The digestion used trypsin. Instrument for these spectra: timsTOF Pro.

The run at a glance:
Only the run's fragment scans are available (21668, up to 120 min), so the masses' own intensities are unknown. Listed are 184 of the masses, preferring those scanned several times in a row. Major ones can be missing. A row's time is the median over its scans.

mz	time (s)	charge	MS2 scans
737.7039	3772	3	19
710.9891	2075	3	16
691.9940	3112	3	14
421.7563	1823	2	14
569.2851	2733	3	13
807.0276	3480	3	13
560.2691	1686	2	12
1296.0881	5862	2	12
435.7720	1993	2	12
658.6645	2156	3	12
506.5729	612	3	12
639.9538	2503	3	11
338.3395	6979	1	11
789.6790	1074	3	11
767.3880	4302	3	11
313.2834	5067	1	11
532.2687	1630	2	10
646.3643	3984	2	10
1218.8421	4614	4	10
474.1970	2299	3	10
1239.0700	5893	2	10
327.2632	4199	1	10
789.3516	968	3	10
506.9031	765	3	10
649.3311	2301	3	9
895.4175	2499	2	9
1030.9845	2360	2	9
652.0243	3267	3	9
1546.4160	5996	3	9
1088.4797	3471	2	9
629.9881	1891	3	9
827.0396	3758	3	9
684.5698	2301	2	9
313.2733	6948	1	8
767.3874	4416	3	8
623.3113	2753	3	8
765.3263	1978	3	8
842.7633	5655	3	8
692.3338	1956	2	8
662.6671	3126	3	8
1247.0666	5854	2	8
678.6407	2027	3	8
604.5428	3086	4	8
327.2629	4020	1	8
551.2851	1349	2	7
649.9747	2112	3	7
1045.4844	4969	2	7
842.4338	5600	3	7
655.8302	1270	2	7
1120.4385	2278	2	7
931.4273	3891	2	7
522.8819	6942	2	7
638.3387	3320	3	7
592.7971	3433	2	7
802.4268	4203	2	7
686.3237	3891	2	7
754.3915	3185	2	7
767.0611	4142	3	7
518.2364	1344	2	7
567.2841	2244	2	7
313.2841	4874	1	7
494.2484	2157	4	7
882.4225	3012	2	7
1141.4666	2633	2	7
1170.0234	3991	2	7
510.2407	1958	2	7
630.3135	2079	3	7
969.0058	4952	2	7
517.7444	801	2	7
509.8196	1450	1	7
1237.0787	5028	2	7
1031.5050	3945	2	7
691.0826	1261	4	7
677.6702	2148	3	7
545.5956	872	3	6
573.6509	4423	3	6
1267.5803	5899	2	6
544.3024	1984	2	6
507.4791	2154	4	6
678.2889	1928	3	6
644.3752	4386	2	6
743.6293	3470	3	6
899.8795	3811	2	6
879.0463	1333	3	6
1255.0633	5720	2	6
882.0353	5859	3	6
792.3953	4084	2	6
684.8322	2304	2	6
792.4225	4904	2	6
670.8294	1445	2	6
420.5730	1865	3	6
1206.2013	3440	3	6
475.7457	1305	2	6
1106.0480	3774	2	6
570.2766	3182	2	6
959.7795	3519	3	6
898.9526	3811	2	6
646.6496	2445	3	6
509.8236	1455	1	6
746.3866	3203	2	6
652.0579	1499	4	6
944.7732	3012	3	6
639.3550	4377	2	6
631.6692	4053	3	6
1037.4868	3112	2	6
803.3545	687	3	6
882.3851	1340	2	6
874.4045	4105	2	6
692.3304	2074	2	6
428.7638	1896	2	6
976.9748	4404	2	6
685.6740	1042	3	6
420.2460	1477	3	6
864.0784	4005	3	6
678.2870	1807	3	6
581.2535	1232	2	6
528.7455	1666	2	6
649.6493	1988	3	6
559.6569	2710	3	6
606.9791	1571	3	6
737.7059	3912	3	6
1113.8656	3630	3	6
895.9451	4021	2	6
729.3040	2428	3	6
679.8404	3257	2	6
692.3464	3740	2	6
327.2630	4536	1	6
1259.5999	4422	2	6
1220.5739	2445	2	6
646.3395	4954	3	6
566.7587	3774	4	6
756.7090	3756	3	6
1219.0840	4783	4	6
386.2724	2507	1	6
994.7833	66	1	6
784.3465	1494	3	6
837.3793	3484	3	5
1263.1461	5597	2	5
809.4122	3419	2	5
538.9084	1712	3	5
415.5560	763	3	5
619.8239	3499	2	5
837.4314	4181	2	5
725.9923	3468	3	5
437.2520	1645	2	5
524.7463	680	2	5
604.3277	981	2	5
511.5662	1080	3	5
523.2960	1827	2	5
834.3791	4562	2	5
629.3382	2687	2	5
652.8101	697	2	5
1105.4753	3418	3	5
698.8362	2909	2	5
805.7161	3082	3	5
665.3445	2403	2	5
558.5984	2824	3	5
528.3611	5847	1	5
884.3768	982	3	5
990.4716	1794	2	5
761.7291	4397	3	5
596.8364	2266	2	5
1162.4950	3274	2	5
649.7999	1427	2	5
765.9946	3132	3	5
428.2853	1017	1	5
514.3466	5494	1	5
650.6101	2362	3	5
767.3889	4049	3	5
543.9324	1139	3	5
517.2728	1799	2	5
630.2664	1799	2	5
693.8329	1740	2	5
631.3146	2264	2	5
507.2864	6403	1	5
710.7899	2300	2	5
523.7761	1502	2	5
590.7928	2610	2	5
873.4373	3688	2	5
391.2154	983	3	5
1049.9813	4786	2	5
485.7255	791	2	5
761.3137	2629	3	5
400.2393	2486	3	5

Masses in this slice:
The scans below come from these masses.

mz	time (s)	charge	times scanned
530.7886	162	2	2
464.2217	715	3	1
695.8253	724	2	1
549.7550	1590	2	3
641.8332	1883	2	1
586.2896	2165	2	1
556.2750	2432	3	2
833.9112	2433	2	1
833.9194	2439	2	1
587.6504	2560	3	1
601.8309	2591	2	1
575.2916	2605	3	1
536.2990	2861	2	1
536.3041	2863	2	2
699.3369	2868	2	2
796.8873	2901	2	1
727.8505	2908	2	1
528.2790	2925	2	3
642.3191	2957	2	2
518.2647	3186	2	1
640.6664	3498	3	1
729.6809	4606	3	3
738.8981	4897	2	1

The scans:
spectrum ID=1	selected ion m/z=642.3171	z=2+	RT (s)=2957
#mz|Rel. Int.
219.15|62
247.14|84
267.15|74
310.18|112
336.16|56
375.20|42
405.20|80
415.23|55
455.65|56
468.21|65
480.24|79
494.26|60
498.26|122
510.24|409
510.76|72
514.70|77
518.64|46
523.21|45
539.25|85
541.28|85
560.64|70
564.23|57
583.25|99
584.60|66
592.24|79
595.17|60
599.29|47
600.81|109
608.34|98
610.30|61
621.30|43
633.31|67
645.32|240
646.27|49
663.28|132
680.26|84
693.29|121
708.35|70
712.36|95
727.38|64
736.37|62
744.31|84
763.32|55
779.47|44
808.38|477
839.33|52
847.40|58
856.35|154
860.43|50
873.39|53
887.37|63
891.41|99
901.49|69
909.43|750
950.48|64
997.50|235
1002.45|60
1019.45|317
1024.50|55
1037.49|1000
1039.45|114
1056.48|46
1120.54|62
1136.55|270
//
Peak assignments: a2 at 219.15, b2 at 247.14, y2 at 310.18, b3 at 375.20, y4-H2O at 480.24, y4 at 498.26, y8-H2O 2+ at 510.24, b5-H2O at 621.30, precursor-H2O 2+ at 633.31, y5 at 645.32, y6 at 808.38, y7-H2O at 891.41, y7 at 909.43, y8 at 1037.49, y9 at 1136.55
Hits:
1. FVQTYFSTYK (very strong)

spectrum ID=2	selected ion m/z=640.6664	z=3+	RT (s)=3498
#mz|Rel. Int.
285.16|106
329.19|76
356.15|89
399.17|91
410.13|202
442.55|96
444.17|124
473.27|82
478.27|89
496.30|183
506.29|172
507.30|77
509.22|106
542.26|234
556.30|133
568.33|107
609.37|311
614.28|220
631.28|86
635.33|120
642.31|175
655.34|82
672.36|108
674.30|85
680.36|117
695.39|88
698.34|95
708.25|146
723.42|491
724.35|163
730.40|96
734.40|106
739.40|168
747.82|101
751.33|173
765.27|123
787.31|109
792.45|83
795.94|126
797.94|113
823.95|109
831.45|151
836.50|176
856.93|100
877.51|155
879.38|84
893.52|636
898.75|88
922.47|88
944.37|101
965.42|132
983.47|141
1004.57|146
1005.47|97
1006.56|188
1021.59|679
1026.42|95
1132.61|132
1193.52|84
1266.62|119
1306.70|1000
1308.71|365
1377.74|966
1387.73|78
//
Peak assignments: b5 at 444.17, internal LNIH at 478.27, y4 at 496.30, y5 at 609.37, b7 at 614.28, y13-H2O 2+ at 680.36, y6 at 723.42, y14-NH3 2+ at 730.40, y15 2+ at 795.94, y16 2+ at 831.45, y7 at 836.50, y8 at 893.52, y9-NH3 at 1004.57, y9 at 1021.59, y12 at 1306.70, y13 at 1377.74
Hits:
1. SGNANVAGDIQGLNIHLAR (very strong)

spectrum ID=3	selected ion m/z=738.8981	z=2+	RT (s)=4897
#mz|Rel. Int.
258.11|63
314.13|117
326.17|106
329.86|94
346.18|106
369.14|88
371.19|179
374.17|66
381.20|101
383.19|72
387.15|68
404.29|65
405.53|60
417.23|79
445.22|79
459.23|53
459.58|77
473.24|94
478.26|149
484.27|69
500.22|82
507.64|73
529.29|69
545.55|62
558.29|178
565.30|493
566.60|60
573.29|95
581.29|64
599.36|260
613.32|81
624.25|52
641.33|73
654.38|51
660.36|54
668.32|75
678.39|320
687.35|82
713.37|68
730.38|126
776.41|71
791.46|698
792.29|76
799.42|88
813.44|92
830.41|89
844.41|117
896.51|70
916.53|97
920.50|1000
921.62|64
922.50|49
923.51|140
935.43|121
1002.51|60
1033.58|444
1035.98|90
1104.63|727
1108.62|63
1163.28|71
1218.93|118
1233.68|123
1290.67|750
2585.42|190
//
Peak assignments: internal GEA at 258.11, internal GEAL at 371.19, y4 at 478.26, y5 at 565.30, y6-H2O at 660.36, b7-H2O at 668.32, y6 at 678.39, precursor-NH3 2+ at 730.38, y7 at 791.46, b8 at 799.42, y8 at 920.50, y9 at 1033.58, y10 at 1104.63, y11 at 1233.68, y12 at 1290.67
Hits:
1. SVGEALEILSFSPK (very strong)

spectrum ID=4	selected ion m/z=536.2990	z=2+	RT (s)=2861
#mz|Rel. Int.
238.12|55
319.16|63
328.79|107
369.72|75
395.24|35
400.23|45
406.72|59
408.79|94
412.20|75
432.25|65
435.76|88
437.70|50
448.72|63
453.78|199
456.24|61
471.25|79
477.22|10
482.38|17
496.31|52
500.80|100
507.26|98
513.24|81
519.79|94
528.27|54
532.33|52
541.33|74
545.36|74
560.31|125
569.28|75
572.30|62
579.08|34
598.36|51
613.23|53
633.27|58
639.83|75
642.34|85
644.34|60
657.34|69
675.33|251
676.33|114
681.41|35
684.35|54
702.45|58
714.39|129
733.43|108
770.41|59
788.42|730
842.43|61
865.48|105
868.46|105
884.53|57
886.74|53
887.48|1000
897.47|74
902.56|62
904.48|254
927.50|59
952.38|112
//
Peak assignments: y3 at 319.16, y4 at 432.25, y5 at 560.31, y6 at 675.33, y7-H2O at 770.41, y7 at 788.42, b8 at 868.46, y8 at 887.48
Hits:
1. ALVLDQIDGK (very strong)

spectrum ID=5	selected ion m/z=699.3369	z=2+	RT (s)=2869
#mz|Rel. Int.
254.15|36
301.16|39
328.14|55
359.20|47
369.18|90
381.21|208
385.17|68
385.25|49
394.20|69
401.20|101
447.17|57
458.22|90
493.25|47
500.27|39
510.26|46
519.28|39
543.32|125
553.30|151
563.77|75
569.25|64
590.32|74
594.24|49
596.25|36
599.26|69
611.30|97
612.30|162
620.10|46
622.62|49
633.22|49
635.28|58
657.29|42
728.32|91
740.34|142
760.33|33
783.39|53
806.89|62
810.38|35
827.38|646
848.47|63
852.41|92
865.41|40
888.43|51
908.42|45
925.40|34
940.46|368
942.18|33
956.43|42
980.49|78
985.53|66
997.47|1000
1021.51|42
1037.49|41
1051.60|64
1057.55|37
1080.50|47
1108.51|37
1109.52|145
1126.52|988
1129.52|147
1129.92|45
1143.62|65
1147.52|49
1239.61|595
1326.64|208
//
Peak assignments: b3-H2O at 254.15, y3 at 381.21, b4 at 401.20, internal SETE at 447.17, b5 at 458.22, y4 at 510.26, b6-H2O at 553.30, y10 2+ at 563.77, y5 at 611.30, y6 at 740.34, y7 at 827.38, b9 at 888.43, y8 at 940.46, y9 at 997.47, y10-H2O at 1108.51, y10 at 1126.52, y11 at 1239.61, y12 at 1326.64
Hits:
1. ASIEGISETEFSK (very strong)

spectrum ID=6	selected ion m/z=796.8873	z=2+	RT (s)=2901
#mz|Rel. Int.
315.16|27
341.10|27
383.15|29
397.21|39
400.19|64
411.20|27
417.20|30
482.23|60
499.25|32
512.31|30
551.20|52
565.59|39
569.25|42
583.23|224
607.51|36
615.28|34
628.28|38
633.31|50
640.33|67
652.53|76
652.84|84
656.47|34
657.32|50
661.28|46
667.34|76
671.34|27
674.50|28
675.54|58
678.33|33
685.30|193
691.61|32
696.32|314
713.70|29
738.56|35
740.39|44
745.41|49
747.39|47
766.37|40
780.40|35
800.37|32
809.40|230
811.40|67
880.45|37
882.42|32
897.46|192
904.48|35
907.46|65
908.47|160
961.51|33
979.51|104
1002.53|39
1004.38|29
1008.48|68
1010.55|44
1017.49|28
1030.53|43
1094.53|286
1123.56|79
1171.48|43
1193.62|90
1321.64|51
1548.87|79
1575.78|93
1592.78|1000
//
Peak assignments: b5 at 499.25, y5 at 583.23, y6 at 696.32, y7-CH4SO at 745.41, b8-H2O at 766.37, y7 at 809.40, b9 at 897.46, y8 at 908.47, y9-H2O at 961.51, y9 at 979.51, b10 at 1010.55, y10-CH4SO at 1030.53, y10 at 1094.53, y11 at 1193.62, precursor at 1592.78
Hits:
1. VGDQVDAVIISM[+15.9949]DSK (very strong)

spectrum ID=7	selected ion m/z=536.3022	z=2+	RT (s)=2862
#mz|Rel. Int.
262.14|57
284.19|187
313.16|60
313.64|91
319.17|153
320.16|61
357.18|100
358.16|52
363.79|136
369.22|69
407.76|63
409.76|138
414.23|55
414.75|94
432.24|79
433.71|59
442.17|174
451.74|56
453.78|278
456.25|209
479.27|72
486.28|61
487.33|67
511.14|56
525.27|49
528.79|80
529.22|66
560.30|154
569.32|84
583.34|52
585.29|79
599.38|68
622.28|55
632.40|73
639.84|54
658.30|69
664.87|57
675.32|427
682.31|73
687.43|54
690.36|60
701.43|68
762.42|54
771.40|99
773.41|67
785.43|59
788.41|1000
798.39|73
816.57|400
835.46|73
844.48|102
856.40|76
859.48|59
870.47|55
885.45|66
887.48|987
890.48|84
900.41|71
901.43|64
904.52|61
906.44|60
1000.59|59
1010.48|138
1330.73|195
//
Same precursor as scan 4 and at about the same time. The peaks in common include scan 4's y3, y4, y5, y6, y7 and y8.
Peak assignments: b3 at 284.19, y3 at 319.17, y4-H2O at 414.23, y4 at 432.24, internal VLDQ at 456.25, y5 at 560.30, y6-NH3 at 658.30, y6 at 675.32, y7-NH3 at 771.40, y7 at 788.41, y8 at 887.48, y9 at 1000.59
Hits:
1. ALVLDQIDGK (very strong)

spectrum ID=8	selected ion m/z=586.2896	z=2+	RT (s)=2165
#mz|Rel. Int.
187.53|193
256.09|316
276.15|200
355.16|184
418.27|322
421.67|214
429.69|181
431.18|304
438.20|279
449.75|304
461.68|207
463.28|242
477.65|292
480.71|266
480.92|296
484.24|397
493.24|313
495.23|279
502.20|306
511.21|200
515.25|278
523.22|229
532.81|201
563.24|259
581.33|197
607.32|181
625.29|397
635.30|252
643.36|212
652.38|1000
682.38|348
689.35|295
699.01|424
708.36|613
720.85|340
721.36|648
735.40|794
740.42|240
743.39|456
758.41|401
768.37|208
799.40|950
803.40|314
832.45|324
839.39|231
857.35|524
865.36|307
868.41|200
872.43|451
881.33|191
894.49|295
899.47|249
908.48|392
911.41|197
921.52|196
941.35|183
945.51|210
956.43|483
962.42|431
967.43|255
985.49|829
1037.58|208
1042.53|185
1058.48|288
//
Peak assignments: b3-H2O at 256.09, b4-H2O at 355.16, y4 at 418.27, y8 2+ at 449.75, y9-H2O 2+ at 484.24, internal M[+15.9949]AYL at 495.23, b5-H2O at 502.20, y5 at 581.33, y6 at 652.38, y7-CH4SO at 735.40, y7 at 799.40, b8-CH4SO at 803.40, y9 at 985.49
Hits:
1. ADSVM[+15.9949]AYLASK (very strong)

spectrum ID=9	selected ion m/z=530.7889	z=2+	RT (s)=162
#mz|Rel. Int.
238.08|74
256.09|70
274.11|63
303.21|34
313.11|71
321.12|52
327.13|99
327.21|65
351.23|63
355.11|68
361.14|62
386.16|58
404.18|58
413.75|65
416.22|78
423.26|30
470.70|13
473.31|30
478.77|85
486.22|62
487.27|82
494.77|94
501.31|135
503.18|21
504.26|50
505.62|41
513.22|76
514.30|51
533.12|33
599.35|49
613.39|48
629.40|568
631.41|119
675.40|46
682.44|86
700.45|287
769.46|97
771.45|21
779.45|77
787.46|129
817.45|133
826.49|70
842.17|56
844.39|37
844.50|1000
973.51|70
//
Peak assignments: b3-H2O at 256.09, b3 at 274.11, y2 at 303.21, internal GLR at 327.21, b4 at 361.14, y9-H2O 2+ at 413.75, y4 at 473.31, y10 2+ at 487.27, b6-H2O at 513.22, y6 at 629.40, y7 at 700.45, y8-H2O at 769.46, y9-H2O at 826.49, y9 at 844.50
Hits:
1. SEGSAVGGLRK (very strong)

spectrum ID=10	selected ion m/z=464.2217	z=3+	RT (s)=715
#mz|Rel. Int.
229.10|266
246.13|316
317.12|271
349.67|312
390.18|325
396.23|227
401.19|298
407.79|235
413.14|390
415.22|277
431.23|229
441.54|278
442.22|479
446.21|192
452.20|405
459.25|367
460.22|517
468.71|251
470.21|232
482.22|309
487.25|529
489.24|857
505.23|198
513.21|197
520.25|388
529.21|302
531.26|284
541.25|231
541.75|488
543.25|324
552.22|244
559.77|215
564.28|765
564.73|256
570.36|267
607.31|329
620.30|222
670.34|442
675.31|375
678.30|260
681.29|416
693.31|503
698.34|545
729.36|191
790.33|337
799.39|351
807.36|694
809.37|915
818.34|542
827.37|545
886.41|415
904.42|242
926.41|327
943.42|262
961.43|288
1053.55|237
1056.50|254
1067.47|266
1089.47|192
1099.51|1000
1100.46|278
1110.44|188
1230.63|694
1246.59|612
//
Peak assignments: a2 at 246.13, internal C[+57.0215]GV at 317.12, b6 2+ at 349.67, y4-NH3 at 446.21, a4 at 459.25, b4-NH3 at 470.21, b4 at 487.25, y5 at 564.28, b10-NH3 2+ at 564.73, y11-NH3 2+ at 607.31, a6 at 670.34, y6-H2O at 675.31, y6 at 693.31, b6 at 698.34, y7-NH3 at 790.33, a7 at 799.39, y7 at 807.36, b7-H2O at 809.37, b7 at 827.37, y8-H2O at 886.41, y8 at 904.42, y9-H2O at 943.42, y9 at 961.43, y10-H2O at 1099.51, y11 at 1230.63
Hits:
1. C[+57.0215]LRGPNETC[+57.0215]GVK (very strong)

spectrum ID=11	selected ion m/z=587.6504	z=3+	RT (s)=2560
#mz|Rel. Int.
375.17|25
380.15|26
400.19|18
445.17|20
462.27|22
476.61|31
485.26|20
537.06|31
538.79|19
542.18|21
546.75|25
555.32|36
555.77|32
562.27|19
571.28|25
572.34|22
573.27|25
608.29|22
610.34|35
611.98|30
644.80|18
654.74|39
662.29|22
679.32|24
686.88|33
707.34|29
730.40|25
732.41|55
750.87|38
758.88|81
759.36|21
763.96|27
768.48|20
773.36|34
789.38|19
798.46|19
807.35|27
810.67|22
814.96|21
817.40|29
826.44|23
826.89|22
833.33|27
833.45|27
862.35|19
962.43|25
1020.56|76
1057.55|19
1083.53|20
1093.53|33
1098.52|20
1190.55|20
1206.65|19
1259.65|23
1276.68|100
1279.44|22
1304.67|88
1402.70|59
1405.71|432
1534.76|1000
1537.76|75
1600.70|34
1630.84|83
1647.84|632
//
Peak assignments: b4 at 485.26, y5-NH3 at 555.32, y13-H2O 2+ at 758.88, y13-NH3 2+ at 759.36, y8 at 1020.56, y11-NH3 at 1259.65, y11 at 1276.68, y12 at 1405.71, y13 at 1534.76, y14 at 1647.84
Hits:
1. ILEEANAYREQVVAR (weak)

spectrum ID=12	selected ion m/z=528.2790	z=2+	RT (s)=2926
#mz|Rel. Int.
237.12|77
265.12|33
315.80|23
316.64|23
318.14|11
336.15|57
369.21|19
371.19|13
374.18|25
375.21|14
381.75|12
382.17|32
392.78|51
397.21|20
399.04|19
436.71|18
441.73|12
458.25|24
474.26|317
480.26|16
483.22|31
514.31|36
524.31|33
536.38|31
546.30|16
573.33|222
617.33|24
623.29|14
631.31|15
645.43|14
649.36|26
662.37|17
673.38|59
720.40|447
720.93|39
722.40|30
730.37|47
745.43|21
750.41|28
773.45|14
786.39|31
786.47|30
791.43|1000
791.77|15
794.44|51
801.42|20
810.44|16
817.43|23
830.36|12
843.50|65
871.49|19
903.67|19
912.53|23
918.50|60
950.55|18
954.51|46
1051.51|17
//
Peak assignments: a2 at 237.12, b2 at 265.12, b3-H2O at 318.14, b3 at 336.15, internal YAF at 382.17, y4 at 474.26, b4 at 483.22, y5 at 573.33, y6 at 720.40, y7 at 791.43, y8 at 954.51
Hits:
1. TYAFVGLER (very strong)

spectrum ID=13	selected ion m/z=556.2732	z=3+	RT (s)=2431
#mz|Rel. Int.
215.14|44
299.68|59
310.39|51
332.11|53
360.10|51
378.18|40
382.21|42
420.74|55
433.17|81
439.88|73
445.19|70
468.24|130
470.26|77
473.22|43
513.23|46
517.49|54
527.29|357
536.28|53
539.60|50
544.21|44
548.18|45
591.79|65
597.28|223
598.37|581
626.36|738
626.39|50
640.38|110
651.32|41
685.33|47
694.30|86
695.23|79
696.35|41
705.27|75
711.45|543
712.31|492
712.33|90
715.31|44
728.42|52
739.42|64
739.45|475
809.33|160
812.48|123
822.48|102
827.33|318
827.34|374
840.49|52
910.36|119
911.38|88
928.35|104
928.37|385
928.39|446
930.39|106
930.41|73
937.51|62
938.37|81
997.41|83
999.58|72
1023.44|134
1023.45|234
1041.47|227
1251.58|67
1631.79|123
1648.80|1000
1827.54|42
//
Peak assignments: internal TDD at 332.11, internal DDE at 360.10, b3-NH3 at 382.21, b8 2+ at 420.74, internal LTDD at 445.19, y4 at 468.24, b4 at 470.26, b5 at 527.29, b11-NH3 2+ at 591.79, y5 at 597.28, a6 at 598.37, b6 at 626.36, y6-H2O at 694.30, a7 at 711.45, y6 at 712.31, b7 at 739.45, y7-H2O at 809.33, b8-H2O at 822.48, y7 at 827.34, b8 at 840.49, y8-H2O at 910.36, y8-NH3 at 911.38, y8 at 928.39, b9-H2O at 937.51, y9-H2O at 1023.45, y9 at 1041.47, y12-NH3 at 1251.58
Hits:
1. LREAGVLTDDEFSSK (very strong)

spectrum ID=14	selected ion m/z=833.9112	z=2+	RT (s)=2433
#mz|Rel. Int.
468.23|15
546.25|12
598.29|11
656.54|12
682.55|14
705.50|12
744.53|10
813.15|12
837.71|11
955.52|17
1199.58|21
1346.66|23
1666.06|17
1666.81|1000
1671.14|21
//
Peak assignments: b9 at 955.52, b11 at 1199.58, b12 at 1346.66
Hits:
1. LREAGVLTDDEFSSK (weak)

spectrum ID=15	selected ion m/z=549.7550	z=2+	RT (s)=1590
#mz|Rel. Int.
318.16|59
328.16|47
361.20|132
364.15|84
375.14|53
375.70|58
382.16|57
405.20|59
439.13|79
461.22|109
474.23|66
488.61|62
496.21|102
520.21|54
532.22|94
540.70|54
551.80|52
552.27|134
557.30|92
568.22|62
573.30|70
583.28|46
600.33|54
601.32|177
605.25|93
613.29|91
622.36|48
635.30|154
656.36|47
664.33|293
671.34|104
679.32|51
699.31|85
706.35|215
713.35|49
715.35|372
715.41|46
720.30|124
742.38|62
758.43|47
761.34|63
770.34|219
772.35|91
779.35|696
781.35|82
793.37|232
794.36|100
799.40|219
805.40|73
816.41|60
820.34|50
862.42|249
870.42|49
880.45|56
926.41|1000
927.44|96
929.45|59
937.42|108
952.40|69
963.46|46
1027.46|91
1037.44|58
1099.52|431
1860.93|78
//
Peak assignments: y3 at 361.20, y6-CH4SO at 600.33, y6 at 664.33, y7-CH4SO at 715.35, b7-H2O at 720.30, y7-H2O at 761.34, y7 at 779.35, y8-CH4SO at 862.42, y8 at 926.41, b9 at 952.40, y9 at 1027.46
Hits:
1. ATFDGM[+15.9949]VVDK (very strong)

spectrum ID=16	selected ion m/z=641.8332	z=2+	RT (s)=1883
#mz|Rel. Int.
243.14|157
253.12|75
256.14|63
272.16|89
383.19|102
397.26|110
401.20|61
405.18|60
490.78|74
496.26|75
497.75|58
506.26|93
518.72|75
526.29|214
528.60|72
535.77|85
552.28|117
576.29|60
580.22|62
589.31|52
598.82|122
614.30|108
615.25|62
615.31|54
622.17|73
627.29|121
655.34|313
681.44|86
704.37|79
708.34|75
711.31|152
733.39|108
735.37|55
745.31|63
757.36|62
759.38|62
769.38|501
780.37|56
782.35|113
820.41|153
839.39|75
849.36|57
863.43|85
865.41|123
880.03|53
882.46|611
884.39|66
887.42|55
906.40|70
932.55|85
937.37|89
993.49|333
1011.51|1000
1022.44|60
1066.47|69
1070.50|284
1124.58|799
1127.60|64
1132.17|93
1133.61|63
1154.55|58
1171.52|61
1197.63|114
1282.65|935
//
Peak assignments: b3 at 272.16, b4-H2O at 383.19, y3 at 397.26, b4 at 401.20, y8-NH3 2+ at 497.75, y8 2+ at 506.26, y4 at 526.29, y10-H2O 2+ at 589.31, y5 at 655.34, y6 at 769.38, y7 at 882.46, y8-H2O at 993.49, y8 at 1011.51, y9 at 1124.58, precursor at 1282.65
Hits:
1. SAIELNEELHK (very strong)

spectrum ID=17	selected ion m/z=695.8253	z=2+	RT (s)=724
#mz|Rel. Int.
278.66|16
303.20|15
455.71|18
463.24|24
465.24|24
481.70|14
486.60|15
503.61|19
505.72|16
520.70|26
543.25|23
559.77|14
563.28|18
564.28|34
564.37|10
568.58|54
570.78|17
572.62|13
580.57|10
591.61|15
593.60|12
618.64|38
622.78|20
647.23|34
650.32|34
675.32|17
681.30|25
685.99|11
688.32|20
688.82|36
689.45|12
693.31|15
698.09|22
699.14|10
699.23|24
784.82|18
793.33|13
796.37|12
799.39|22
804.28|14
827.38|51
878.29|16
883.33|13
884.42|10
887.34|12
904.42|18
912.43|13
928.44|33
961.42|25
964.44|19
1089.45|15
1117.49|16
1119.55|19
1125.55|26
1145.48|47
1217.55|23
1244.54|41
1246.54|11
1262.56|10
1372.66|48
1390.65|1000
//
Same neutral mass as scan 10, in a different charge state and at about the same time. Shared peaks include scan 10's b7, y5, y6, y8 and y9.
Peak assignments: y3 at 303.20, b8-H2O 2+ at 455.71, y4 at 463.24, y5 at 564.28, b11 2+ at 622.78, y6-H2O at 675.32, b6-NH3 at 681.30, y6 at 693.31, a7 at 799.39, b7 at 827.38, y8 at 904.42, b8 at 928.44, y9 at 961.42, a10 at 1117.49, b10 at 1145.48, b11 at 1244.54
Hits:
1. C[+57.0215]LRGPNETC[+57.0215]GVK (very strong)

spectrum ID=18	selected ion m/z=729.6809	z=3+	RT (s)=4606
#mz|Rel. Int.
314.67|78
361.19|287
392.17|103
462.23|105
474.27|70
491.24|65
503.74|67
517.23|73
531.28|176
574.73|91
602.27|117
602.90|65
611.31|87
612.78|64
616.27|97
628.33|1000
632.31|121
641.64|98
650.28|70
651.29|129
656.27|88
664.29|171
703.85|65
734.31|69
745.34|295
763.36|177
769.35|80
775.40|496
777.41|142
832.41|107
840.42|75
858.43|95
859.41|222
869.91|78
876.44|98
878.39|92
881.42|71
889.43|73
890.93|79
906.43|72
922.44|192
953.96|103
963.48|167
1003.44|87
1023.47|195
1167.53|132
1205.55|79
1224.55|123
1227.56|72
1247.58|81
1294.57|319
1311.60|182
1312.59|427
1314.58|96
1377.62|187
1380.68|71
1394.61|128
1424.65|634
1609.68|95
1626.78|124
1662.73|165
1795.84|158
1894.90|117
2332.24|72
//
Peak assignments: b10 2+ at 612.78, b14-H2O 2+ at 840.42, b7-NH3 at 858.43, b15 2+ at 906.43, y8 at 963.48, b10 at 1224.55, y11-H2O at 1294.57, y11 at 1312.59, b13 at 1626.78
Hits:
1. SFIRWNAMAM[+15.9949]VM[+15.9949]RANDNK (very weak)
2. SFIRWNAM[+15.9949]AMVM[+15.9949]RANDNK (very weak)
The site of the modification is ambiguous.

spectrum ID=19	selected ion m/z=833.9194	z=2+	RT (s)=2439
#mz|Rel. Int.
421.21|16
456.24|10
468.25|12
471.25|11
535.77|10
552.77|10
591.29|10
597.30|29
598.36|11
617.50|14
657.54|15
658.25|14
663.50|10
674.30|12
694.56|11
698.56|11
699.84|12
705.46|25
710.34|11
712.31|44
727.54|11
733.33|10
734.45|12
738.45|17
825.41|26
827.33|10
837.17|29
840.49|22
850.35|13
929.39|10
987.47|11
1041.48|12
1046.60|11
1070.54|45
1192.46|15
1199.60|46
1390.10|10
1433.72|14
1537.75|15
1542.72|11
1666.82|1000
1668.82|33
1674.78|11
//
Same neutral mass as scan 13, in a different charge state and at about the same time. The peaks in common include scan 13's b8, y4, y5, y6, y7 and y9.
Peak assignments: y4 at 468.25, b11-H2O 2+ at 591.29, y5 at 597.30, y6 at 712.31, precursor-NH3 2+ at 825.41, y7 at 827.33, b8 at 840.49, y9 at 1041.48, b10 at 1070.54, b11 at 1199.60, b13 at 1433.72
Hits:
1. LREAGVLTDDEFSSK (strong)

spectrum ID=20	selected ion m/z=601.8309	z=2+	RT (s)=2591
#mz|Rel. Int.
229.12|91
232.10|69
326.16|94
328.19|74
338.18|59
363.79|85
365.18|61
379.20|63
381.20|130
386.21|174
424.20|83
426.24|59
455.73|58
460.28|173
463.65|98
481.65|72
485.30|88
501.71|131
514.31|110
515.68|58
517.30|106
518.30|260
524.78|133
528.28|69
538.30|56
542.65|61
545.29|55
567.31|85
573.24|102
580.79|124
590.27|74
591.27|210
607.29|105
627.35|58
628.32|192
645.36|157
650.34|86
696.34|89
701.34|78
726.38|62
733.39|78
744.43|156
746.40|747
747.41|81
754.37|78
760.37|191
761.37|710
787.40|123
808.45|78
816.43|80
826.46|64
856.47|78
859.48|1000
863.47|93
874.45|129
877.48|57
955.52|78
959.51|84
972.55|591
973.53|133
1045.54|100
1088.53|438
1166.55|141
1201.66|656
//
Peak assignments: y4 at 460.28, y5 at 517.30, y6-H2O at 627.35, y6-NH3 at 628.32, y6 at 645.36, b7-NH3 at 726.38, y7 at 746.40, b8 at 856.47, y8 at 859.48
Hits:
1. TELLTQGLEAK (very strong)

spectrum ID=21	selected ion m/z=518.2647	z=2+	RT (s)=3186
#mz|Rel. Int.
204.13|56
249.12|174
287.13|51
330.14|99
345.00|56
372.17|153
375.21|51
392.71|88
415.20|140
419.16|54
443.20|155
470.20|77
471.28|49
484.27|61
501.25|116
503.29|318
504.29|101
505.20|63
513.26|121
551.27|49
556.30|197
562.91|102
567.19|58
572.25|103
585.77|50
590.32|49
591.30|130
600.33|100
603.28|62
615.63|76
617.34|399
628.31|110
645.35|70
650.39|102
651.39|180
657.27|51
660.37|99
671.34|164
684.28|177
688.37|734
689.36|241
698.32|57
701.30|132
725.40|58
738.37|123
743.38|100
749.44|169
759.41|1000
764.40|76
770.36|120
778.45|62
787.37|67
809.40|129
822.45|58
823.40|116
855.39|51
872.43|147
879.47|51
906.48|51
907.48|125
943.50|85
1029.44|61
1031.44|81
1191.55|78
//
Peak assignments: y2 at 204.13, a2 at 249.12, b3-H2O at 330.14, internal ANW at 372.17, internal AANW at 443.20, y4 at 503.29, y5 at 617.34, y6-NH3 at 671.34, y6 at 688.37, b6-H2O at 701.30, y7 at 759.41, y8 at 906.48
Hits:
1. EFAANWLGK (very strong)

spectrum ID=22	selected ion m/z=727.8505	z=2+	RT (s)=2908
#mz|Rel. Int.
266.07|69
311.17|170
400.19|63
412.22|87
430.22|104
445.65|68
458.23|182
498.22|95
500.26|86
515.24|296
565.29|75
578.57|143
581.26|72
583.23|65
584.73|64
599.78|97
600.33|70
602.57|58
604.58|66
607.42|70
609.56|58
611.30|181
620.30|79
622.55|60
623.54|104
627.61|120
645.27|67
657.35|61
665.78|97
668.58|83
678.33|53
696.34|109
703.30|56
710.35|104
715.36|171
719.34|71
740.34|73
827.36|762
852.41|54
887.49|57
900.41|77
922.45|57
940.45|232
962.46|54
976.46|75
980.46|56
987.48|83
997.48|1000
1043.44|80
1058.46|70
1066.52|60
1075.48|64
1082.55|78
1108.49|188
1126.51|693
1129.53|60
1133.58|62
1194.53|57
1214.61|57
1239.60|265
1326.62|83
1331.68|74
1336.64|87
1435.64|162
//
Compared with scan 5, this peptide measures about 57.03 Da heavier. Recurring here: that scan's y5, y6, y7, y8, y9, y10, y11 and y12. Shifted by that mass: scan 5's b4 to 458.23, b5 to 515.24.
Peak assignments: b3-H2O at 311.17, b4 at 458.23, b5 at 515.24, y5 at 611.30, y11 2+ at 620.30, b7 at 715.36, precursor-NH3 2+ at 719.34, y6 at 740.34, y7 at 827.36, y8-H2O at 922.45, y8 at 940.45, y9-NH3 at 980.46, y9 at 997.48, y10-H2O at 1108.49, y10 at 1126.51, y11 at 1239.60, y12 at 1326.62
Hits:
1. [+57.0215]-ASIEGISETEFSK (strong)

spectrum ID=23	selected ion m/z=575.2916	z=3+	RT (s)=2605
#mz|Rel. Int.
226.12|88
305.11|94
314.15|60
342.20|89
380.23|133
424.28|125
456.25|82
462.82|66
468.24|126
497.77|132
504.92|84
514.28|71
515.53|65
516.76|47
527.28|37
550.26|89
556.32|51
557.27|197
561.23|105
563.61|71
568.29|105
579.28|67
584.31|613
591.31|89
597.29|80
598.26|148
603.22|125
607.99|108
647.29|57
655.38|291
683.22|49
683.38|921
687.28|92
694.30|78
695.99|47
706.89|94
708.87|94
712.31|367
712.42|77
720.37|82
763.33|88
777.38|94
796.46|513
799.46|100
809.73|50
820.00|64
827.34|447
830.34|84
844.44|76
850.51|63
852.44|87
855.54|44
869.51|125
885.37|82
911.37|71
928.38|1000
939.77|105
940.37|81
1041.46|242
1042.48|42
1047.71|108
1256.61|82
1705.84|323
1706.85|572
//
Against scan 19, the neutral mass is about 57.03 Da heavier. Shared peaks include that scan's y4, y5, y6, y7 and y9. Shifted by that mass: scan 19's b11 to 1256.61.
Peak assignments: b6 2+ at 342.20, b3 at 456.25, y4 at 468.24, b9-H2O 2+ at 497.77, y5-H2O at 579.28, b5 at 584.31, y5 at 597.29, a6 at 655.38, b6 at 683.38, y6-H2O at 694.30, y6 at 712.31, y14 2+ at 777.38, b7 at 796.46, y7 at 827.34, y8-NH3 at 911.37, y8 at 928.38, y9 at 1041.46, b11 at 1256.61
Hits:
1. [+57.0215]-LREAGVLTDDEFSSK (moderate)
2. LRE[+57.0215]AGVLTDDEFSSK (very weak)
The site of the modification is ambiguous.

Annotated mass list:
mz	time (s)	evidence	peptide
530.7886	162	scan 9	SEGSAVGGLRK
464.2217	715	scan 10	C[+57.0215]LRGPNETC[+57.0215]GVK
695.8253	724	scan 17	C[+57.0215]LRGPNETC[+57.0215]GVK
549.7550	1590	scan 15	ATFDGM[+15.9949]VVDK
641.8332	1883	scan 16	SAIELNEELHK
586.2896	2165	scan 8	ADSVM[+15.9949]AYLASK
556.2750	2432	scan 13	LREAGVLTDDEFSSK
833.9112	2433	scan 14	LREAGVLTDDEFSSK (uncertain)
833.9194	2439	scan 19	LREAGVLTDDEFSSK
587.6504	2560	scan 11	ILEEANAYREQVVAR (only a guess)
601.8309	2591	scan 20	TELLTQGLEAK
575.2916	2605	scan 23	[+57.0215]-LREAGVLTDDEFSSK (site uncertain)
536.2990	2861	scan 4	ALVLDQIDGK
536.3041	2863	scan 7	ALVLDQIDGK
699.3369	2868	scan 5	ASIEGISETEFSK
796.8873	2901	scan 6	VGDQVDAVIISM[+15.9949]DSK
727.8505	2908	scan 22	[+57.0215]-ASIEGISETEFSK
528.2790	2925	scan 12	TYAFVGLER
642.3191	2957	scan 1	FVQTYFSTYK
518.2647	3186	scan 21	EFAANWLGK
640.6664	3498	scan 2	SGNANVAGDIQGLNIHLAR
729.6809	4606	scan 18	SFIRWNAMAM[+15.9949]VM[+15.9949]RANDNK (only a guess)
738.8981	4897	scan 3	SVGEALEILSFSPK